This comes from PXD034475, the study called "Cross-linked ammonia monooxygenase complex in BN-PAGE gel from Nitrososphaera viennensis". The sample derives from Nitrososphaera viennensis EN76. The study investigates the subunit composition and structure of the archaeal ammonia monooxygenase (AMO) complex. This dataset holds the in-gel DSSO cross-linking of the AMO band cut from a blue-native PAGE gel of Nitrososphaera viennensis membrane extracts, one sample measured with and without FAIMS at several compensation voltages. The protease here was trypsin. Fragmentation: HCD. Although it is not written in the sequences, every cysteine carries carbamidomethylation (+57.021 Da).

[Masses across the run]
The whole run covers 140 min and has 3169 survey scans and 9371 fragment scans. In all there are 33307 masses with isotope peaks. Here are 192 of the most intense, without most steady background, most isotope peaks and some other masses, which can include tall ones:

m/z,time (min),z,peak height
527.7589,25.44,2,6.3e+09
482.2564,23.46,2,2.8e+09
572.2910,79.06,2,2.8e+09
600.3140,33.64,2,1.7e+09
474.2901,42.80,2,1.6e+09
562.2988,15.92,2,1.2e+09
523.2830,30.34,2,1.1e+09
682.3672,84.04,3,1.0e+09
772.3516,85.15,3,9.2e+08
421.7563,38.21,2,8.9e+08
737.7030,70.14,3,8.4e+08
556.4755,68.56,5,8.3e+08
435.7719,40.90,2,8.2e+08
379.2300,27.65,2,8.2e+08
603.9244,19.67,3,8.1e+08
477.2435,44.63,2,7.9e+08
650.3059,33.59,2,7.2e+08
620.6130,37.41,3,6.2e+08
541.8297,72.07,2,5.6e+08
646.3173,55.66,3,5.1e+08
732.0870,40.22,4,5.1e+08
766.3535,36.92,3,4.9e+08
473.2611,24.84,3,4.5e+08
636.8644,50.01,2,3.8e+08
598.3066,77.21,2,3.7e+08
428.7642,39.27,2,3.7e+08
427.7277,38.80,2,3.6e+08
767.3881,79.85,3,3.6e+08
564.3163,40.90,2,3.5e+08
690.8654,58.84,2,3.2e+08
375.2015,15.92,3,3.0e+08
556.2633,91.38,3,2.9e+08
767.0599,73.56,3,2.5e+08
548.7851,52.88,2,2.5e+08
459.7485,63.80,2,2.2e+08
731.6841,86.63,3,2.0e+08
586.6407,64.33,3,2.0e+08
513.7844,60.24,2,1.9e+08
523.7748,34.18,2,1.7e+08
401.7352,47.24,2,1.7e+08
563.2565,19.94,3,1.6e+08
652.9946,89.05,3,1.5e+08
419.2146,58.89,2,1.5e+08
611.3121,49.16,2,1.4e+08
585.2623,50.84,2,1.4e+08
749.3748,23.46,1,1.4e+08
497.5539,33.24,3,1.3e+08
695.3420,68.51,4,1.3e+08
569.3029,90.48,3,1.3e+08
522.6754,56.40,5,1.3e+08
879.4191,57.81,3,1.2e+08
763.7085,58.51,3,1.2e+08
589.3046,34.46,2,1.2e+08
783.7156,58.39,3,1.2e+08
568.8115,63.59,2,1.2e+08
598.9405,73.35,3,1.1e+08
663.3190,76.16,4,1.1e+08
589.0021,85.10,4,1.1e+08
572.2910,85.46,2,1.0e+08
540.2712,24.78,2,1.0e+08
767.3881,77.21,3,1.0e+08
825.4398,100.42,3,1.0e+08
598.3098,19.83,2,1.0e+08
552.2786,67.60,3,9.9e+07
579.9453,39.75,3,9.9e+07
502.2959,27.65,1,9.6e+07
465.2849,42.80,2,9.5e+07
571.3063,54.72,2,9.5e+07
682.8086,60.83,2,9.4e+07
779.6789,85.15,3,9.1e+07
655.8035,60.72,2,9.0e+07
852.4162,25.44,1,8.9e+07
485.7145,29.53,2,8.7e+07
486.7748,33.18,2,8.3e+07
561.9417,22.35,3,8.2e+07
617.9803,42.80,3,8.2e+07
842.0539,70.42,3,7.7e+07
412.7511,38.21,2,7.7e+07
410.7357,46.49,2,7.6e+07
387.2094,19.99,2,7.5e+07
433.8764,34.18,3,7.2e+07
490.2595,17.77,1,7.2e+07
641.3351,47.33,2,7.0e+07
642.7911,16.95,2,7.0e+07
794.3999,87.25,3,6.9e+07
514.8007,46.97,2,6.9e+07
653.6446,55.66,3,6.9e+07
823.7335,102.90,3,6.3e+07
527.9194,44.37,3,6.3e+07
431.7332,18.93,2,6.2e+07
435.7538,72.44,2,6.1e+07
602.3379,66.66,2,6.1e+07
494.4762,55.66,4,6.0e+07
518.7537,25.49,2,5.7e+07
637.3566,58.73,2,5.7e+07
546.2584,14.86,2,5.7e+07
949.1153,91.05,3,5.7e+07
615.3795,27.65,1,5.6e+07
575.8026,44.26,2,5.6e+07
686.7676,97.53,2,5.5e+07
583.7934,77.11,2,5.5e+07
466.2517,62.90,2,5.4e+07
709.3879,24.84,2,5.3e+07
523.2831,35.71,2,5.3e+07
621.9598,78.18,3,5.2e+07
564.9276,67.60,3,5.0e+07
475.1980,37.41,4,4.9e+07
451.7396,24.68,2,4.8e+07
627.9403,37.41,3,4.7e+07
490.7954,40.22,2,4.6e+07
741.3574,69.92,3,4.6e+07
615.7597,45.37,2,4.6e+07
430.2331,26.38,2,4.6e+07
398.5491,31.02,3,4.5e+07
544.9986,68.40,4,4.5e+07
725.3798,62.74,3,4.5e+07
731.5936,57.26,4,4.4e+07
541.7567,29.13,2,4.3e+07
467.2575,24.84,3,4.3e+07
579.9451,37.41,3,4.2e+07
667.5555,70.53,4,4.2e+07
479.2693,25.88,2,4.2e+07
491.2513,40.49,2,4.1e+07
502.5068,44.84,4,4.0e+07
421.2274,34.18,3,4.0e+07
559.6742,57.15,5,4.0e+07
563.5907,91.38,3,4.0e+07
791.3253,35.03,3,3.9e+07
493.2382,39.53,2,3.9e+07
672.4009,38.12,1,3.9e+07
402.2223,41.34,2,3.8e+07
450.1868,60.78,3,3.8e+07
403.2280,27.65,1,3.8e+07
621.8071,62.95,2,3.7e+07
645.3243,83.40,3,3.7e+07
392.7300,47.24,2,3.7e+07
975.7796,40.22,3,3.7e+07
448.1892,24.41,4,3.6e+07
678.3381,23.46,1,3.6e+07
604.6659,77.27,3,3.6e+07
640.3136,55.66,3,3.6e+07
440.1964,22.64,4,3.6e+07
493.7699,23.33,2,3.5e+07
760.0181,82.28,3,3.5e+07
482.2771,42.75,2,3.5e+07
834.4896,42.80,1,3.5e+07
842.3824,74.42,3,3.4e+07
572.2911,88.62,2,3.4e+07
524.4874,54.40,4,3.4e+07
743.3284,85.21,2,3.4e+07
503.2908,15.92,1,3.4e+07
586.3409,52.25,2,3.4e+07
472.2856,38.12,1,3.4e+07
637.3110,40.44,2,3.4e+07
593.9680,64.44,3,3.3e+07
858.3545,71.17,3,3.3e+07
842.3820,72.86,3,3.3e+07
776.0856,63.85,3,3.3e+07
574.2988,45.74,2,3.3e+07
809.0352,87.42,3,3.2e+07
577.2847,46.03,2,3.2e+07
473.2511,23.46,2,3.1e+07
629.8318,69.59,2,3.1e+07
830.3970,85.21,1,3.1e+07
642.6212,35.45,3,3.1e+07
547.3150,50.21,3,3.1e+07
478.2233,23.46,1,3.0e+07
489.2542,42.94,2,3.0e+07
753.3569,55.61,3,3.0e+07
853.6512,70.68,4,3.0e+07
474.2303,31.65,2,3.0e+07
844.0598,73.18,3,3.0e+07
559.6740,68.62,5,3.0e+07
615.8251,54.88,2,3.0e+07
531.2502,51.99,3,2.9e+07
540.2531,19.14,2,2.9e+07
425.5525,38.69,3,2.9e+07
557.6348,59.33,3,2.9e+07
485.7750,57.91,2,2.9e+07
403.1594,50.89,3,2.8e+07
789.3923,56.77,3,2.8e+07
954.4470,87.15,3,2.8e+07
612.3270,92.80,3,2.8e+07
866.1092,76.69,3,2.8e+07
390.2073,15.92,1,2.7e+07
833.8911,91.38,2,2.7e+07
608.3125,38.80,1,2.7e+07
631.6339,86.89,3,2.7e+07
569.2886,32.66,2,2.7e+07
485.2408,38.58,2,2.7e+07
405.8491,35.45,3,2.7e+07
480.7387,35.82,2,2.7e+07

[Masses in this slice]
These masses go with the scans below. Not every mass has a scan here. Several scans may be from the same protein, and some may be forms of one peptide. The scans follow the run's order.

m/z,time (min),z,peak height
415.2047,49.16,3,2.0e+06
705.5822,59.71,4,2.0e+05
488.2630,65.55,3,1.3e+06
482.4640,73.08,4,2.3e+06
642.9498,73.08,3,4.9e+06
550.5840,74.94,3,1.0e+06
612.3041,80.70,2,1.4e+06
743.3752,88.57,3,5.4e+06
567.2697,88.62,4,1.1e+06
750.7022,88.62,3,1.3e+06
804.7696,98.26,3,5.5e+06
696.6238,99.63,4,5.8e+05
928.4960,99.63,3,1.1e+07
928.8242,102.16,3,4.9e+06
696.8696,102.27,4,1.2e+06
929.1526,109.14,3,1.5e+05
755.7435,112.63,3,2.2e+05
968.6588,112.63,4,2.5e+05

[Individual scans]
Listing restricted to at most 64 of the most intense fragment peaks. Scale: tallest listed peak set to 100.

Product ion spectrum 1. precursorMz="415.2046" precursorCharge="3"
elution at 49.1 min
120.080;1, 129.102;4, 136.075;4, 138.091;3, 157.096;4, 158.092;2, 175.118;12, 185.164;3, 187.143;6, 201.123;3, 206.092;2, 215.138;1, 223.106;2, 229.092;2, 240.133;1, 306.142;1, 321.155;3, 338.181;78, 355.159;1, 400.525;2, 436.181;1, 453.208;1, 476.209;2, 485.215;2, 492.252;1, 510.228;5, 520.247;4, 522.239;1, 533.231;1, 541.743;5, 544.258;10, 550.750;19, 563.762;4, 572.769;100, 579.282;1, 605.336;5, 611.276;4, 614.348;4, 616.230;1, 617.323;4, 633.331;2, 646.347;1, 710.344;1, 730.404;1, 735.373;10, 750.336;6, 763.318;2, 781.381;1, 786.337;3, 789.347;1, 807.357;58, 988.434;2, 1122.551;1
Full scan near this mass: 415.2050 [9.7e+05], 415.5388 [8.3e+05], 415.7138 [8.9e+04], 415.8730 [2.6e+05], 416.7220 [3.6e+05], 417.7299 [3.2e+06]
Putative IDs: not identified

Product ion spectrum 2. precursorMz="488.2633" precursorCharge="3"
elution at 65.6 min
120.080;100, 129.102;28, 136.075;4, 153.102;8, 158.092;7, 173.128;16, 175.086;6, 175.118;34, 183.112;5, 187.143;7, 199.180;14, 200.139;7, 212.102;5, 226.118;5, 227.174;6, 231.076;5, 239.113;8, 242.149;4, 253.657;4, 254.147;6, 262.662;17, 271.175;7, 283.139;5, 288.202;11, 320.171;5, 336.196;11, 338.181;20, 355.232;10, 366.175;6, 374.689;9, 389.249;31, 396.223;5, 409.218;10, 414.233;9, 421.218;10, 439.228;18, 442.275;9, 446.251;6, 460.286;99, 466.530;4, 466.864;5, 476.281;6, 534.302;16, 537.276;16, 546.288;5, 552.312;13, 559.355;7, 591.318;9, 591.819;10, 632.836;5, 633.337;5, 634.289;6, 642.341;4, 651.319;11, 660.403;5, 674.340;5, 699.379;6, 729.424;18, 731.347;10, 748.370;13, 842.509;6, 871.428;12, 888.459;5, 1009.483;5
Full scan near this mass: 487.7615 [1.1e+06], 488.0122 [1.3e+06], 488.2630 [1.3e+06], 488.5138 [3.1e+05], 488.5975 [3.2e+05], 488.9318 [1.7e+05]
Putative IDs:
- ILQVFNPNGAAYR (very strong)
Fragment ions: 175.12 y1, 338.18 y2, 409.22 y3, 537.28 y5, 651.32 y6, 748.37 y7, 374.69 y7^2, 1009.48 y9, 227.17 b2, 355.23 b3, 158.09 y1-17, 320.17 y2-18, 634.29 y6-17, 731.35 y7-17, 366.18 y7-17^2, 199.18 a2, 120.08 immonium F, 136.08 immonium Y

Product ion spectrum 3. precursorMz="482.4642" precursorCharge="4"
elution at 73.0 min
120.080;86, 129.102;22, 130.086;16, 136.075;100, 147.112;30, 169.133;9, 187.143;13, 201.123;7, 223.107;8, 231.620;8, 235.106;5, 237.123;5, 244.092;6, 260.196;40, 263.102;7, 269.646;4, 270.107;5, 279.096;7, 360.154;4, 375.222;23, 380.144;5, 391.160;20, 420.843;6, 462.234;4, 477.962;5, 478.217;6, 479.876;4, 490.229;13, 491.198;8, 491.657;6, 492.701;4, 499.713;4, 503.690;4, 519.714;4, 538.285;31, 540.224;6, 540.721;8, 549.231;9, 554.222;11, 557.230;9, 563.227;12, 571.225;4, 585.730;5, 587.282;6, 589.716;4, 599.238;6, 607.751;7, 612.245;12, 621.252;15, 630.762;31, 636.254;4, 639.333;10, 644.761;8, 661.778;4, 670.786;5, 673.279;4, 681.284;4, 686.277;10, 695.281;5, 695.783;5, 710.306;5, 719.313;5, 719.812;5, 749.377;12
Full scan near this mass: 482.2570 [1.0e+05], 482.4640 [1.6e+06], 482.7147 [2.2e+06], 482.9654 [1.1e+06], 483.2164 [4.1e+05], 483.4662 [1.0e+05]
Putative IDs:
- FDQVPVAADGSYTYDLK and a calcium ion in place of two protons (+37.947 Da), position not fixed by the fragments (strong)
Fragment ions: 147.11 y1, 260.20 y2, 375.22 y3, 538.29 y4, 269.65 y4^2, 639.33 y5, 585.73 y10^2, 621.25 y11^2, 670.79 y12^2, 719.31 y13^2, 263.10 b2, 391.16 b3, 490.23 b4, 587.28 b5, 129.10 y1-18, 130.09 y1-17, 612.25 y11-18^2, 661.78 y12-18^2, 710.31 y13-18^2, 235.11 a2, 462.23 a4, 477.96 parent-18^4, 244.09 internal DQ, 279.10 internal YD, 380.14 internal TYD, 120.08 immonium F, 136.08 immonium Y, 478.22 parent-18^4+i, 719.81 y13^2+i

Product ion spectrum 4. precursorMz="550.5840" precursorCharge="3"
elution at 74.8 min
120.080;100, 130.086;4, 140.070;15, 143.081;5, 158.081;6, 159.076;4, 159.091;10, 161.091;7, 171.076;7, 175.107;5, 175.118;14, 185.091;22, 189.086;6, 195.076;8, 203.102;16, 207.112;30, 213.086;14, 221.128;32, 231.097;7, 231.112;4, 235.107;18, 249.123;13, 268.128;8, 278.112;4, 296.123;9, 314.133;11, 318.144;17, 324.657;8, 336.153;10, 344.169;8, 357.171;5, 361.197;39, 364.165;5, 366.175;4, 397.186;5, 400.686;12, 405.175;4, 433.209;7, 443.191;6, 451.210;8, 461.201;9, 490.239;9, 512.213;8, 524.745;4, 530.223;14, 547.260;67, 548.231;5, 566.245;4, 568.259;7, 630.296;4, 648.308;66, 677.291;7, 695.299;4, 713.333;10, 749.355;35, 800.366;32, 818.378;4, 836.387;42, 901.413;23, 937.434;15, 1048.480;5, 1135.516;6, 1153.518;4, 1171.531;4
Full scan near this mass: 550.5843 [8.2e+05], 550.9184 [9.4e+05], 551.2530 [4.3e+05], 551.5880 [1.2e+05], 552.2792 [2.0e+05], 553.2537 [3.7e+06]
Putative IDs:
- ETTFSFTSTTGEWR (very strong)
Fragment ions: 175.12 y1, 361.20 y2, 490.24 y3, 547.26 y4, 648.31 y5, 324.66 y5^2, 749.36 y6, 836.39 y7, 937.43 y8, 1171.53 y10, 231.10 b2, 566.25 b5, 344.17 y2-17, 630.30 y5-18, 366.18 y6-18^2, 818.38 y7-18, 1153.52 y10-18, 213.09 b2-18, 314.13 b3-18, 461.20 b4-18, 548.23 b5-18, 695.30 b6-18, 203.10 a2, 159.08 internal TG, 161.09 internal TS-28, 171.08 internal TS-18, 189.09 internal TS, 207.11 internal FS-28, 221.13 internal TF-28, 231.11 internal TF-18, 235.11 internal FS, 249.12 internal TF, 318.14 internal TFS-18, 336.15 internal TFS, 120.08 immonium F, 159.09 immonium W

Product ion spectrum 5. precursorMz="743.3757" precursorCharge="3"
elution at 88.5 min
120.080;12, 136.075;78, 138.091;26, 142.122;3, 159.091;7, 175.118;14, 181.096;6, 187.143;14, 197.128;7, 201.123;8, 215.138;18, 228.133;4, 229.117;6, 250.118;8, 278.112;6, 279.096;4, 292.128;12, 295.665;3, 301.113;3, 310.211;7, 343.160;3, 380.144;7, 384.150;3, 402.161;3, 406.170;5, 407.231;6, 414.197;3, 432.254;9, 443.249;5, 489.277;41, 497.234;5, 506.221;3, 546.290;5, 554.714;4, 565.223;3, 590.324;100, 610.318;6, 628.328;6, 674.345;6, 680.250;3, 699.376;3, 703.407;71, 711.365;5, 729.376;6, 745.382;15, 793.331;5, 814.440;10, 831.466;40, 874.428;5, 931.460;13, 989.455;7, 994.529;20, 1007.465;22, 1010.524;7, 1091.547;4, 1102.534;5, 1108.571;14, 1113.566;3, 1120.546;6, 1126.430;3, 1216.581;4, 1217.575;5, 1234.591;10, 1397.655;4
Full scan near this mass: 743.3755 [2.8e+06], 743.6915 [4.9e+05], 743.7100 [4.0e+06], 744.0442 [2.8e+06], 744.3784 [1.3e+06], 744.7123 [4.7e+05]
Putative IDs:
- LTIDGQTYDINYQITGGSLR (very strong)
Fragment ions: 175.12 y1, 432.25 y4, 489.28 y5, 590.32 y6, 295.67 y6^2, 703.41 y7, 831.47 y8, 994.53 y9, 1108.57 y10, 215.14 b2, 443.25 b4, 628.33 b6, 729.38 b7, 1007.47 b9, 1120.55 b10, 1234.59 b11, 1397.66 b12, 814.44 y8-17, 407.23 y8-18^2, 1091.55 y10-17, 197.13 b2-18, 310.21 b3-18, 610.32 b6-18, 711.37 b7-18, 874.43 b8-18, 989.46 b9-18, 1102.53 b10-18, 1216.58 b11-18, 1217.58 b11-17, 187.14 a2, 201.12 internal SL, 228.13 internal IN, 229.12 internal ID, 250.12 internal NY-28, 278.11 internal NY, 279.10 internal YD, 292.13 internal YQ, 301.11 internal DGQ, 343.16 internal DIN, 380.14 internal TYD, 402.16 internal DGQT, 406.17 internal NYQ, 414.20 internal IDGQ, 506.22 internal YDIN, 136.08 immonium Y

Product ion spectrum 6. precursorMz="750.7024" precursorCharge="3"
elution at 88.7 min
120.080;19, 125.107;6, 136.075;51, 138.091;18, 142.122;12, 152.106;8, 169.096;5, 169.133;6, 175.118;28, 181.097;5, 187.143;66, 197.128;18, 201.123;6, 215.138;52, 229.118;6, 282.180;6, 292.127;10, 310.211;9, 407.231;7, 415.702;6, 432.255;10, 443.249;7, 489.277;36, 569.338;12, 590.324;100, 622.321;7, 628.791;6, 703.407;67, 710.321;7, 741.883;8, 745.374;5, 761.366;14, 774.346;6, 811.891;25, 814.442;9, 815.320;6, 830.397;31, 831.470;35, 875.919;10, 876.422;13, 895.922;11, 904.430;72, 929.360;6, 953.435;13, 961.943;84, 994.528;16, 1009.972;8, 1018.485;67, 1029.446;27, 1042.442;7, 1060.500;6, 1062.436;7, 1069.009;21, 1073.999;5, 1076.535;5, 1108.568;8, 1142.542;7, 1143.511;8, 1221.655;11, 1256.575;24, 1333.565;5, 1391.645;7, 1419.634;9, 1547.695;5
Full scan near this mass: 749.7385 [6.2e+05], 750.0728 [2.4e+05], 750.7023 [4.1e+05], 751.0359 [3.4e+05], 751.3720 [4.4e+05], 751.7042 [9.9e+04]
Compared with scan 5, the neutral mass is about 21.98 Da heavier. Shared peaks include scan 5's y1, y4, y5, y6, y7, y8, y9 and y10. Moved by the same mass: scan 5's b9 to 1029.45, b11 to 1256.58, b12 to 1419.63.
Putative IDs:
- LTIDGQTYDINYQITGGSLR + a sodium ion in place of a proton (+21.982 Da) (site open) (strong)
Fragment ions: 175.12 y1, 432.26 y4, 489.28 y5, 590.32 y6, 703.41 y7, 831.47 y8, 994.53 y9, 1108.57 y10, 1221.66 y11, 761.37 y13^2, 811.89 y14^2, 875.92 y15^2, 904.43 y16^2, 961.94 y17^2, 1018.49 y18^2, 1069.01 y19^2, 215.14 b2, 443.25 b4, 1029.45 b9, 1256.58 b11, 1419.63 b12, 1547.70 b13, 814.44 y8-17, 407.23 y8-18^2, 895.92 y16-17^2, 953.44 y17-17^2, 1009.97 y18-17^2, 1060.50 y19-17^2, 197.13 b2-18, 310.21 b3-18, 187.14 a2, 1391.65 a12, 201.12 internal SL, 229.12 internal ID, 292.13 internal YQ, 136.08 immonium Y, 876.42 y15^2+i

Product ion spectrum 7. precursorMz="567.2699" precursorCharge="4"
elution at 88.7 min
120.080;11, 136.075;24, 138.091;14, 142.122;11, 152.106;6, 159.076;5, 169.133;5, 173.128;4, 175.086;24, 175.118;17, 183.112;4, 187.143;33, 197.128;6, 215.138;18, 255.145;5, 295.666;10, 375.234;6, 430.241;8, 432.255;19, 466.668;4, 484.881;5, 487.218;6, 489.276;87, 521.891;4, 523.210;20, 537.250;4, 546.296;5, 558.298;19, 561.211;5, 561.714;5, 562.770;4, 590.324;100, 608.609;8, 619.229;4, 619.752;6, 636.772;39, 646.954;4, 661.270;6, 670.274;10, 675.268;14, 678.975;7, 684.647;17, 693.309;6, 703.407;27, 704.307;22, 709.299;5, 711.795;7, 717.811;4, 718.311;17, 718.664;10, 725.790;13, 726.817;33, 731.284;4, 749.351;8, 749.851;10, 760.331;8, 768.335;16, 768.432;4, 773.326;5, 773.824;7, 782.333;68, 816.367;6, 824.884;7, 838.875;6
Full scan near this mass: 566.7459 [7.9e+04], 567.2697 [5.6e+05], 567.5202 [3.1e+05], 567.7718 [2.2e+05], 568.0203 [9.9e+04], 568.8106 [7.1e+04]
Putative IDs:
- LTIDGQTYDINYQITGGSLR + a calcium ion in place of two protons (+37.947 Da) (site open) (weak)
Fragment ions: 175.12 y1, 375.23 y3, 432.26 y4, 489.28 y5, 590.32 y6, 295.67 y6^2, 703.41 y7, 215.14 b2, 197.13 b2-18, 187.14 a2, 562.77 parent-18^4, 136.08 immonium Y

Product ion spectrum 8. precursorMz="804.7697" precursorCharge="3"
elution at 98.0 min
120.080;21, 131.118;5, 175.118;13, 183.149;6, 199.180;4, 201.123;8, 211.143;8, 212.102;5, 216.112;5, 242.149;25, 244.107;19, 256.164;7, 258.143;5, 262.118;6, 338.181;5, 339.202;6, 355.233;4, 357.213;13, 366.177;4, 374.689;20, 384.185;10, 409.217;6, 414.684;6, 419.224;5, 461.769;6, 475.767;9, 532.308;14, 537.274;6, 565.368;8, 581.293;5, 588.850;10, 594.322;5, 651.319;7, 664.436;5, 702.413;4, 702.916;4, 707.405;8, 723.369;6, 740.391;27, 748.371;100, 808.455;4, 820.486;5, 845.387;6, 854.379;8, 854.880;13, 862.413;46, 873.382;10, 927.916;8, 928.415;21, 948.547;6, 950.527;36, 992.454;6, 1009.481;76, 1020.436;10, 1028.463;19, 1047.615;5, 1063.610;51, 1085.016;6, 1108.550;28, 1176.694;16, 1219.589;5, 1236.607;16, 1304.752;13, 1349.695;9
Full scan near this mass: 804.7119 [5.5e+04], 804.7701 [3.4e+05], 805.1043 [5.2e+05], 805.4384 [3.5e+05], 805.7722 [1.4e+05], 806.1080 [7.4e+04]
Relative to scan 2, this peptide measures about 949.52 Da heavier. Recurring here: scan 2's y1, y2, y3, y5, y6, y7, y7^2 and y9. Moved by the same mass: that scan's b2 to 1176.69 (b12 here), b3 to 1304.75 (b13 here).
Putative IDs:
- VGVTPTGQPLILQVFNPNGAAYR (very strong)
Fragment ions: 175.12 y1, 338.18 y2, 409.22 y3, 537.27 y5, 651.32 y6, 748.37 y7, 374.69 y7^2, 862.41 y8, 1009.48 y9, 1108.55 y10, 1236.61 y11, 1349.70 y12, 256.16 b3, 357.21 b4, 740.39 b8, 950.53 b10, 1063.61 b11, 1176.69 b12, 1304.75 b13, 366.18 y7-17^2, 845.39 y8-17, 992.45 y9-17, 1219.59 y11-17, 339.20 b4-18, 594.32 b7-18, 723.37 b8-17, 183.15 internal PL-28, 201.12 internal VT, 211.14 internal PL, 212.10 internal NP, 242.15 internal LQ, 258.14 internal GVT, 262.12 internal FN, 355.23 internal ILQ, 384.19 internal PTGQ, 565.37 internal PLILQ, 664.44 internal PLILQV, 120.08 immonium F

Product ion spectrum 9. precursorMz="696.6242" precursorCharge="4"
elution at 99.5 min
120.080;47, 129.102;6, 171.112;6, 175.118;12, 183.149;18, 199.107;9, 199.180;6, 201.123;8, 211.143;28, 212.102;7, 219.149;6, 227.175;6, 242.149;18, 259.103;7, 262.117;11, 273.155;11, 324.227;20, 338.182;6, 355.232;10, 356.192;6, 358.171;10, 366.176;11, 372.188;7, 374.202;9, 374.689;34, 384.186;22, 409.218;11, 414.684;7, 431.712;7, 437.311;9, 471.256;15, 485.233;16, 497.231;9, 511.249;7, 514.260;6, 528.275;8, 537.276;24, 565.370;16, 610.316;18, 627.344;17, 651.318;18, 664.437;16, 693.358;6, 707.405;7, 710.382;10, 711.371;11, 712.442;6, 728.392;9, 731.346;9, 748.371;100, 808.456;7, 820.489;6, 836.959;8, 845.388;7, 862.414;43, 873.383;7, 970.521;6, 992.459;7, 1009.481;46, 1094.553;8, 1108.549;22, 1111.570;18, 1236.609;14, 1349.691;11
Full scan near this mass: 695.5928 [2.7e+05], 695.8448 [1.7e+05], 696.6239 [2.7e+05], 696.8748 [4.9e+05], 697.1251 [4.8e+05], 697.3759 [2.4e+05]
Compared with scan 8, this peptide measures about 371.18 Da heavier. The peaks in common include scan 8's y6, y7, y7^2, y8, y9, y10, y11 and y12. Shifted by that mass: that scan's b3 to 627.34 (b7 here), b4 to 728.39 (b8 here), b8 to 1111.57 (b12 here).
Putative IDs:
- ISGNVGVTPTGQPLILQVFNPNGAAYR (very strong)
Fragment ions: 175.12 y1, 338.18 y2, 409.22 y3, 537.28 y5, 651.32 y6, 748.37 y7, 374.69 y7^2, 862.41 y8, 431.71 y8^2, 1009.48 y9, 1108.55 y10, 1236.61 y11, 1349.69 y12, 836.96 y15^2, 201.12 b2, 372.19 b4, 471.26 b5, 528.28 b6, 627.34 b7, 728.39 b8, 1111.57 b12, 731.35 y7-17, 366.18 y7-17^2, 845.39 y8-17, 992.46 y9-17, 511.25 b6-17, 610.32 b7-17, 710.38 b8-18, 711.37 b8-17, 1094.55 b12-17, 171.11 internal TP-28, 183.15 internal PL-28, 199.11 internal TP, 199.18 internal LI-28, 211.14 internal PL, 212.10 internal NP, 227.18 internal LI, 242.15 internal LQ, 259.10 internal SGN, 262.12 internal FN, 324.23 internal PLI, 355.23 internal ILQ, 358.17 internal SGNV, 384.19 internal PTGQ, 437.31 internal PLIL, 565.37 internal PLILQ, 664.44 internal PLILQV, 120.08 immonium F

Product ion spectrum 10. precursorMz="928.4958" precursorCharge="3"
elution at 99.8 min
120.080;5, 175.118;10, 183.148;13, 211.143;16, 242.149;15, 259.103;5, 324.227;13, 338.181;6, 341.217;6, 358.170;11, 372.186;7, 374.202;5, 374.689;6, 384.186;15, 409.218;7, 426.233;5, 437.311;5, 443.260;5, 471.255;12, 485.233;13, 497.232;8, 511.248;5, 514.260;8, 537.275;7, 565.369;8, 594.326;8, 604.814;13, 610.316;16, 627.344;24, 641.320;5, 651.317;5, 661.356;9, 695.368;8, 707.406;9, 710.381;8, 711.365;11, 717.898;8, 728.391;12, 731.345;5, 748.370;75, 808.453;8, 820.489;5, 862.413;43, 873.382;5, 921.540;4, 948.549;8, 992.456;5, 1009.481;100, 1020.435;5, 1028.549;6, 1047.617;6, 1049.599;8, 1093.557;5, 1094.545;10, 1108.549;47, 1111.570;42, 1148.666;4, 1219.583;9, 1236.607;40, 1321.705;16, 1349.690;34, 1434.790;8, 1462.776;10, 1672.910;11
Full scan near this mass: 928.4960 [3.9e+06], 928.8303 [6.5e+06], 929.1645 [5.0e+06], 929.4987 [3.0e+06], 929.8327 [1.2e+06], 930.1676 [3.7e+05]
The same neutral mass as scan 9, in a different charge state and at about the same time. Shared peaks include that scan's y6, y7, y7^2, y8, y9, y10, y11 and y12.
Putative IDs:
- ISGNVGVTPTGQPLILQVFNPNGAAYR (very strong)
Fragment ions: 175.12 y1, 338.18 y2, 409.22 y3, 537.28 y5, 651.32 y6, 748.37 y7, 374.69 y7^2, 862.41 y8, 1009.48 y9, 1108.55 y10, 1236.61 y11, 1349.69 y12, 1462.78 y13, 1672.91 y15, 1028.55 y19^2, 372.19 b4, 471.26 b5, 627.34 b7, 728.39 b8, 1111.57 b12, 1321.71 b14, 1434.79 b15, 731.35 y7-17, 992.46 y9-17, 1219.58 y11-17, 511.25 b6-17, 610.32 b7-17, 710.38 b8-18, 711.37 b8-17, 1093.56 b12-18, 1094.55 b12-17, 443.26 a5, 183.15 internal PL-28, 211.14 internal PL, 242.15 internal LQ, 259.10 internal SGN, 324.23 internal PLI, 341.22 internal LQV, 358.17 internal SGNV, 384.19 internal PTGQ, 437.31 internal PLIL, 565.37 internal PLILQ, 594.33 internal PTGQPL, 120.08 immonium F

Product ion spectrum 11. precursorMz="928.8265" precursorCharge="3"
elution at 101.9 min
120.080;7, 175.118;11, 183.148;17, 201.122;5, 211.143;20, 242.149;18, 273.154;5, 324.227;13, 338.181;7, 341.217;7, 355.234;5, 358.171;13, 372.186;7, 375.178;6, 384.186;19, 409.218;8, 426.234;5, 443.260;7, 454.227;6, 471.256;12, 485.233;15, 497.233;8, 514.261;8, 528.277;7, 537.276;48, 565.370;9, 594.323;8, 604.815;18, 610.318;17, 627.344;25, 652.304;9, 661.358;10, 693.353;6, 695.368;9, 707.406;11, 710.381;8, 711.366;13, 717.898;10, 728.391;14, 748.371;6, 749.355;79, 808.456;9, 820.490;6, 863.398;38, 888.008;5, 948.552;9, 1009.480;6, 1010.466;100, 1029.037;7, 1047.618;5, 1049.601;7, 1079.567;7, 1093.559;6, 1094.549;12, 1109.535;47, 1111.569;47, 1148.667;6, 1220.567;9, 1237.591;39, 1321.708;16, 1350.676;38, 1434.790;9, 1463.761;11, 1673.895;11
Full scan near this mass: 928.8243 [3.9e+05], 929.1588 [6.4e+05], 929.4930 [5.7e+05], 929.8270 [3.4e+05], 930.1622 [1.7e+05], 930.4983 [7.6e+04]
Compared with scan 9, this peptide measures about 0.99 Da heavier. Shared peaks include scan 9's b6, b7, b8, b12, y1, y2, y3 and y5. Moved by the same mass, divided by the ion's charge: that scan's y6 to 652.30, y7 to 749.36, y7^2 to 375.18, y8 to 863.40, y9 to 1010.47.
Putative IDs:
- ISGNVGVTPTGQPLILQVFNPN(+0.98)GAAYR (very strong)
Fragment ions: 175.12 y1, 338.18 y2, 409.22 y3, 537.28 y5, 652.30 y6, 749.36 y7, 375.18 y7^2, 863.40 y8, 1010.47 y9, 1109.54 y10, 1237.59 y11, 1350.68 y12, 1463.76 y13, 1673.90 y15, 1029.04 y19^2, 1079.57 y20^2, 201.12 b2, 372.19 b4, 471.26 b5, 528.28 b6, 627.34 b7, 728.39 b8, 1111.57 b12, 1321.71 b14, 1434.79 b15, 1220.57 y11-17, 454.23 b5-17, 610.32 b7-17, 710.38 b8-18, 711.37 b8-17, 1093.56 b12-18, 1094.55 b12-17, 443.26 a5, 183.15 internal PL-28, 211.14 internal PL, 242.15 internal LQ, 324.23 internal PLI, 341.22 internal LQV, 355.23 internal ILQ, 358.17 internal SGNV, 384.19 internal PTGQ, 565.37 internal PLILQ, 594.32 internal PTGQPL, 120.08 immonium F

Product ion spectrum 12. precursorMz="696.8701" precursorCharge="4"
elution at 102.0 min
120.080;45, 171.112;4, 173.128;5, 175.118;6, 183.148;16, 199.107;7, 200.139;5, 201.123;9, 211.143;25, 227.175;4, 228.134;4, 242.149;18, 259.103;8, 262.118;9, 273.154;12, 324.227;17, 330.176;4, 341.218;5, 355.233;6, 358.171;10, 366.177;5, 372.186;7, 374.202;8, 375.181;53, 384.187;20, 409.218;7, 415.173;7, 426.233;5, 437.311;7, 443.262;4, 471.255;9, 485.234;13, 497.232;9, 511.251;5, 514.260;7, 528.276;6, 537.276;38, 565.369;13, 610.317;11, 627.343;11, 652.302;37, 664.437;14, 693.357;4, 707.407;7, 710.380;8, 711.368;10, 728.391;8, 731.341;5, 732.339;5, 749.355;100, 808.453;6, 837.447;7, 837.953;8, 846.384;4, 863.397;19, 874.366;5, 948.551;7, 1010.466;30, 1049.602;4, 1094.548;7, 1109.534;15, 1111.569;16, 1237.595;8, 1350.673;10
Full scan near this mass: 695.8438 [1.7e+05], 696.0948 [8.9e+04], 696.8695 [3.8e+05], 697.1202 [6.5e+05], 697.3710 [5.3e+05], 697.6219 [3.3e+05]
The same neutral mass as scan 11, in a different charge state and at about the same time. The peaks in common include that scan's y6, y7, y7^2, y8, y9, y10, y11 and y12.
Putative IDs:
- ISGNVGVTPTGQPLILQVFNPN(+0.98)GAAYR (very strong)
Fragment ions: 175.12 y1, 409.22 y3, 537.28 y5, 652.30 y6, 749.36 y7, 375.18 y7^2, 863.40 y8, 1010.47 y9, 1109.53 y10, 1237.60 y11, 1350.67 y12, 837.45 y15^2, 201.12 b2, 372.19 b4, 471.26 b5, 528.28 b6, 627.34 b7, 728.39 b8, 1111.57 b12, 511.25 b6-17, 610.32 b7-17, 710.38 b8-18, 711.37 b8-17, 1094.55 b12-17, 173.13 a2, 443.26 a5, 171.11 internal TP-28, 183.15 internal PL-28, 199.11 internal TP, 200.14 internal QV-28, 211.14 internal PL, 227.18 internal LI, 228.13 internal QV, 242.15 internal LQ, 259.10 internal SGN, 262.12 internal FN, 324.23 internal PLI, 341.22 internal LQV, 355.23 internal ILQ, 358.17 internal SGNV, 384.19 internal PTGQ, 437.31 internal PLIL, 565.37 internal PLILQ, 664.44 internal PLILQV, 120.08 immonium F, 837.95 y15^2+i

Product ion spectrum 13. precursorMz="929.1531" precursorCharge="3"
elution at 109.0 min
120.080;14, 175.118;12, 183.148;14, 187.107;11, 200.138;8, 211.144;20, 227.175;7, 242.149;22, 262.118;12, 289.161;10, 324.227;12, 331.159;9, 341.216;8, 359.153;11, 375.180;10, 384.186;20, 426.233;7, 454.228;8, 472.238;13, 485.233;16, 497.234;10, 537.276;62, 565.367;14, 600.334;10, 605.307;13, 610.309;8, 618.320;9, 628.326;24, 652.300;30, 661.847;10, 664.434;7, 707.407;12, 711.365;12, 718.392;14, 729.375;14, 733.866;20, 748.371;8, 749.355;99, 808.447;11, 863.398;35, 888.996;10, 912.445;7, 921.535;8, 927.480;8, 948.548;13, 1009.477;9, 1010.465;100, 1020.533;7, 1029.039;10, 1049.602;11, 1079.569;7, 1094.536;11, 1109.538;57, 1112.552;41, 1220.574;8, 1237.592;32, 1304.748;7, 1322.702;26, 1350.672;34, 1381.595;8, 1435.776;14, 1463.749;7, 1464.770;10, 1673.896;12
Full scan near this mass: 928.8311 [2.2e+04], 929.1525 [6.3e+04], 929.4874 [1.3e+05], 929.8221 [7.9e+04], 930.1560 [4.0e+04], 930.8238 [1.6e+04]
Against scan 11, the neutral mass is about 0.98 Da heavier. Recurring here: scan 11's y9, y10, y11, y12, y13, y15, y19^2 and y20^2. Shifted by that mass: that scan's b5 to 472.24, b7 to 628.33, b8 to 729.38, b12 to 1112.55, b14 to 1322.70.
Putative IDs:
- ISGN(+0.98)VGVTPTGQPLILQVFNPN(+0.98)GAAYR (strong)
Fragment ions: 175.12 y1, 537.28 y5, 652.30 y6, 749.36 y7, 375.18 y7^2, 863.40 y8, 1010.47 y9, 1109.54 y10, 1237.59 y11, 1350.67 y12, 1463.75 y13, 1673.90 y15, 1029.04 y19^2, 1079.57 y20^2, 472.24 b5, 628.33 b7, 729.38 b8, 927.48 b10, 1112.55 b12, 1322.70 b14, 1435.78 b15, 1220.57 y11-17, 1020.53 y19-17^2, 454.23 b5-18, 610.31 b7-18, 711.37 b8-18, 1094.54 b12-18, 600.33 a7, 183.15 internal PL-28, 211.14 internal PL, 227.18 internal LI, 242.15 internal LQ, 262.12 internal FN, 324.23 internal PLI, 341.22 internal LQV, 359.15 internal SGN(+0.98)V, 384.19 internal PTGQ, 565.37 internal PLILQ, 664.43 internal PLILQV, 120.08 immonium F

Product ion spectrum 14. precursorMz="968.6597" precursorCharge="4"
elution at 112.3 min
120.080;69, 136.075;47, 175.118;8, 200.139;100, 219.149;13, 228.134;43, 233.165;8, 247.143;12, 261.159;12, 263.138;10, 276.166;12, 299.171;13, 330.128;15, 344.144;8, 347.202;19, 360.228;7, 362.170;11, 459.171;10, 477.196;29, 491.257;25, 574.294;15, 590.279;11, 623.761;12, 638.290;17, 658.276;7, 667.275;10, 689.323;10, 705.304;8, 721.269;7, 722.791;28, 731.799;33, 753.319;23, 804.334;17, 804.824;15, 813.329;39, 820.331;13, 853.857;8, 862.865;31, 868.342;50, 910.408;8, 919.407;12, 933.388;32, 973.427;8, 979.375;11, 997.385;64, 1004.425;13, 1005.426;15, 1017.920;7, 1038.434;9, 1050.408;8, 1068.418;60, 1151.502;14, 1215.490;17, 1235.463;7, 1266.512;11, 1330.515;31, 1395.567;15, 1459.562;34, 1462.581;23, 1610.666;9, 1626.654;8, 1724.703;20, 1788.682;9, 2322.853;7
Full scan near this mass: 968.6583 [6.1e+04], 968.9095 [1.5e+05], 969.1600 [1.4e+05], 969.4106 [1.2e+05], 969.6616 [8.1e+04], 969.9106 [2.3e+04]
Putative IDs:
- NIADSKNDN(+0.98)GTDSEYVIFVDDVEDFAEDDM(+15.99)GSATR (strong)
- NIADSKN(+0.98)DNGTDSEYVIFVDDVEDFAEDDM(+15.99)GSATR (very weak)
Fragment ions, taking the likeliest candidate: 175.12 y1, 276.17 y2, 347.20 y3, 491.26 y5, 638.29 y6, 753.32 y7, 868.34 y8, 997.39 y9, 1068.42 y10, 1215.49 y11, 1330.52 y12, 1459.56 y13, 1788.68 y16, 1017.92 y18^2, 228.13 b2, 299.17 b3, 973.43 b9, 623.76 b12^2, 667.28 b13^2, 1462.58 b14, 731.80 b14^2, 813.33 b15^2, 1724.70 b16, 862.87 b16^2, 919.41 b17^2, 574.29 y6-64, 689.32 y7-64, 933.39 y9-64, 979.38 y9-18, 1004.43 y10-64, 1050.41 y10-18, 1266.51 y12-64, 1395.57 y13-64, 721.27 y13-18^2, 658.28 b13-18^2, 722.79 b14-18^2, 804.82 b15-17^2, 853.86 b16-18^2, 910.41 b17-18^2, 200.14 a2, 219.15 internal FV-28, 233.17 internal IF-28, 247.14 internal FV, 261.16 internal IF, 263.14 internal YV, 330.13 internal VDD, 344.14 internal DVE, 360.23 internal VIF, 362.17 internal FVD, 459.17 internal DDVE, 477.20 internal FVDD, 120.08 immonium F, 136.08 immonium Y, 1005.43 y10-64+i

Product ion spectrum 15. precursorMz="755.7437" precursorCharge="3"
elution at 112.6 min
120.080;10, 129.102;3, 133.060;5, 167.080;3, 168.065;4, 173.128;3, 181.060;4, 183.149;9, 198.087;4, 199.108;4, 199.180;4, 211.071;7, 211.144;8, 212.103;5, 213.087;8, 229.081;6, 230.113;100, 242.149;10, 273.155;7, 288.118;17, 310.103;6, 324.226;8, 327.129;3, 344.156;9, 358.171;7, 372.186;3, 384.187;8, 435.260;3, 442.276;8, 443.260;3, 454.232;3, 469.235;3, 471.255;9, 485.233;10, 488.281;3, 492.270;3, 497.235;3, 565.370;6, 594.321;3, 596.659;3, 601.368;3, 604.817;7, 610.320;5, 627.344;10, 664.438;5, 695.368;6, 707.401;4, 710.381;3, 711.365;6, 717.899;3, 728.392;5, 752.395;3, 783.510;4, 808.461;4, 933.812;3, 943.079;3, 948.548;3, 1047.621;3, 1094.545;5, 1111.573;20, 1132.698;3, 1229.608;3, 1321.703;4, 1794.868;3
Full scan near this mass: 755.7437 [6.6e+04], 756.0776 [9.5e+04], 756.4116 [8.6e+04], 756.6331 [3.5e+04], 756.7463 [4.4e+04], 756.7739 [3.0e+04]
Relative to scan 10, the neutral mass is about 518.26 Da lighter. The peaks in common include that scan's b4, b5, b7, b8, b12 and b14. Shifted by that mass: scan 10's y6 to 133.06 (y1 here), y7 to 230.11 (y2 here), y8 to 344.16 (y3 here).
Putative IDs:
- ISGNVGVTPTGQPLILQVFNPN (strong)
Fragment ions: 133.06 y1, 230.11 y2, 344.16 y3, 372.19 b4, 471.26 b5, 627.34 b7, 728.39 b8, 1111.57 b12, 1321.70 b14, 212.10 y2-18, 213.09 y2-17, 327.13 y3-17, 454.23 b5-17, 610.32 b7-17, 710.38 b8-18, 711.37 b8-17, 1094.55 b12-17, 173.13 a2, 443.26 a5, 183.15 internal PL-28, 199.11 internal TP, 211.14 internal PL, 242.15 internal LQ, 324.23 internal PLI, 358.17 internal SGNV, 384.19 internal PTGQ, 565.37 internal PLILQ, 594.32 internal PTGQPL, 664.44 internal PLILQV, 120.08 immonium F

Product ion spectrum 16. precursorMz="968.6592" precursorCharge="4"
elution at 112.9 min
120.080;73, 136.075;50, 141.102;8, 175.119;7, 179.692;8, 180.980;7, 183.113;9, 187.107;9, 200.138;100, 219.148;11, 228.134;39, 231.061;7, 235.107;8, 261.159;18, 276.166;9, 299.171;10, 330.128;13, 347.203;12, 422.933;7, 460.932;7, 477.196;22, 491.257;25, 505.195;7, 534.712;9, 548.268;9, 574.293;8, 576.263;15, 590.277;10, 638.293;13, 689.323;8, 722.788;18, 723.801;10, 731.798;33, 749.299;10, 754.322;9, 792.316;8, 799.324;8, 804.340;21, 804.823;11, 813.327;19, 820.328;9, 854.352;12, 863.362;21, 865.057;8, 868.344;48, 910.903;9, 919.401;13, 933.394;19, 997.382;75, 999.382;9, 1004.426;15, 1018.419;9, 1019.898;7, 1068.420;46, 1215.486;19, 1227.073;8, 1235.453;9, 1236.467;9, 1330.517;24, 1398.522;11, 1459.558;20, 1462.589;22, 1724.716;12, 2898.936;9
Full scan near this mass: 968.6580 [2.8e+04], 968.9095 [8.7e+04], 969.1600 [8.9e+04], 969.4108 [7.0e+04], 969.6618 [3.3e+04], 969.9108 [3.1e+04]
The same precursor as scan 14. Recurring here: scan 14's y5, y6, y8, y9, y10, y11, y12 and y13.
Putative IDs:
- NIADSKNDN(+0.98)GTDSEYVIFVDDVEDFAEDDM(+15.99)GSATR (moderate)
- NIADSKN(+0.98)DNGTDSEYVIFVDDVEDFAEDDM(+15.99)GSATR (very weak)
Fragment ions, taking the likeliest candidate: 175.12 y1, 276.17 y2, 347.20 y3, 491.26 y5, 638.29 y6, 868.34 y8, 997.38 y9, 1068.42 y10, 534.71 y10^2, 1215.49 y11, 1330.52 y12, 1459.56 y13, 228.13 b2, 299.17 b3, 1462.59 b14, 731.80 b14^2, 813.33 b15^2, 1724.72 b16, 919.40 b17^2, 574.29 y6-64, 689.32 y7-64, 804.34 y8-64, 933.39 y9-64, 1004.43 y10-64, 722.79 b14-18^2, 804.82 b15-17^2, 854.35 b16-17^2, 200.14 a2, 231.06 internal DN(+0.98), 261.16 internal IF, 330.13 internal VDD, 477.20 internal FVDD, 120.08 immonium F, 136.08 immonium Y

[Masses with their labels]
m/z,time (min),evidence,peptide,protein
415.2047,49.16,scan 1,no label,-
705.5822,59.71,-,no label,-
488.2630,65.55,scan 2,ILQVFNPNGAAYR,PEFG-CTERM sorting domain-containing protein (A0A060HPV9)
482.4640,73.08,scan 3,FDQVPVAADGSYTYDLK + a calcium ion in place of two protons (+37.947 Da) (site open),PEFG-CTERM sorting domain-containing protein (A0A060HPV9)
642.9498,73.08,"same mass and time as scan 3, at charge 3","FDQVPVAADGSYTYDLK plus a calcium ion in place of two protons (+37.947 Da), site not determined",PEFG-CTERM sorting domain-containing protein (A0A060HPV9)
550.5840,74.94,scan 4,ETTFSFTSTTGEWR,PEFG-CTERM sorting domain-containing protein (A0A060HPV9)
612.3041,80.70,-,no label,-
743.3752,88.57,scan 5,LTIDGQTYDINYQITGGSLR,PEFG-CTERM sorting domain-containing protein (A0A060HPV9)
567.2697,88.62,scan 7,LTIDGQTYDINYQITGGSLR with a calcium ion in place of two protons (+37.947 Da); the site is not settled (only a guess),"PEFG-CTERM sorting domain-containing protein (A0A060HPV9), if the peptide is right"
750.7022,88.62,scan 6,"LTIDGQTYDINYQITGGSLR, carrying a sodium ion in place of a proton (+21.982 Da) at an undetermined site",PEFG-CTERM sorting domain-containing protein (A0A060HPV9)
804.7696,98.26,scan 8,VGVTPTGQPLILQVFNPNGAAYR,PEFG-CTERM sorting domain-containing protein (A0A060HPV9)
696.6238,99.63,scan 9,ISGNVGVTPTGQPLILQVFNPNGAAYR,PEFG-CTERM sorting domain-containing protein (A0A060HPV9)
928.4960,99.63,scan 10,ISGNVGVTPTGQPLILQVFNPNGAAYR,PEFG-CTERM sorting domain-containing protein (A0A060HPV9)
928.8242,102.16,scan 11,ISGNVGVTPTGQPLILQVFNPN(+0.98)GAAYR,PEFG-CTERM sorting domain-containing protein (A0A060HPV9)
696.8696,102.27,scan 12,ISGNVGVTPTGQPLILQVFNPN(+0.98)GAAYR,PEFG-CTERM sorting domain-containing protein (A0A060HPV9)
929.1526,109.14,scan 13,ISGN(+0.98)VGVTPTGQPLILQVFNPN(+0.98)GAAYR,PEFG-CTERM sorting domain-containing protein (A0A060HPV9)
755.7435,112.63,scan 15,ISGNVGVTPTGQPLILQVFNPN,PEFG-CTERM sorting domain-containing protein (A0A060HPV9)
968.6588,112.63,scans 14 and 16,NIADSKNDN(+0.98)GTDSEYVIFVDDVEDFAEDDM(+15.99)GSATR (site uncertain),PEFG-CTERM sorting domain-containing protein (A0A060HPV9)

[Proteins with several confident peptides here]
- Scans 2, 3, 4, 5, 6, 8, 9, 10, 11, 12, 13, 14, 15 and 16: 8 peptides of PEFG-CTERM sorting domain-containing protein (NVIE_013530, A0A060HPV9). These scans cover residues 50-93, 116-129, 133-152 and 182-216 of its 271 residues. Scan 7 may belong here too.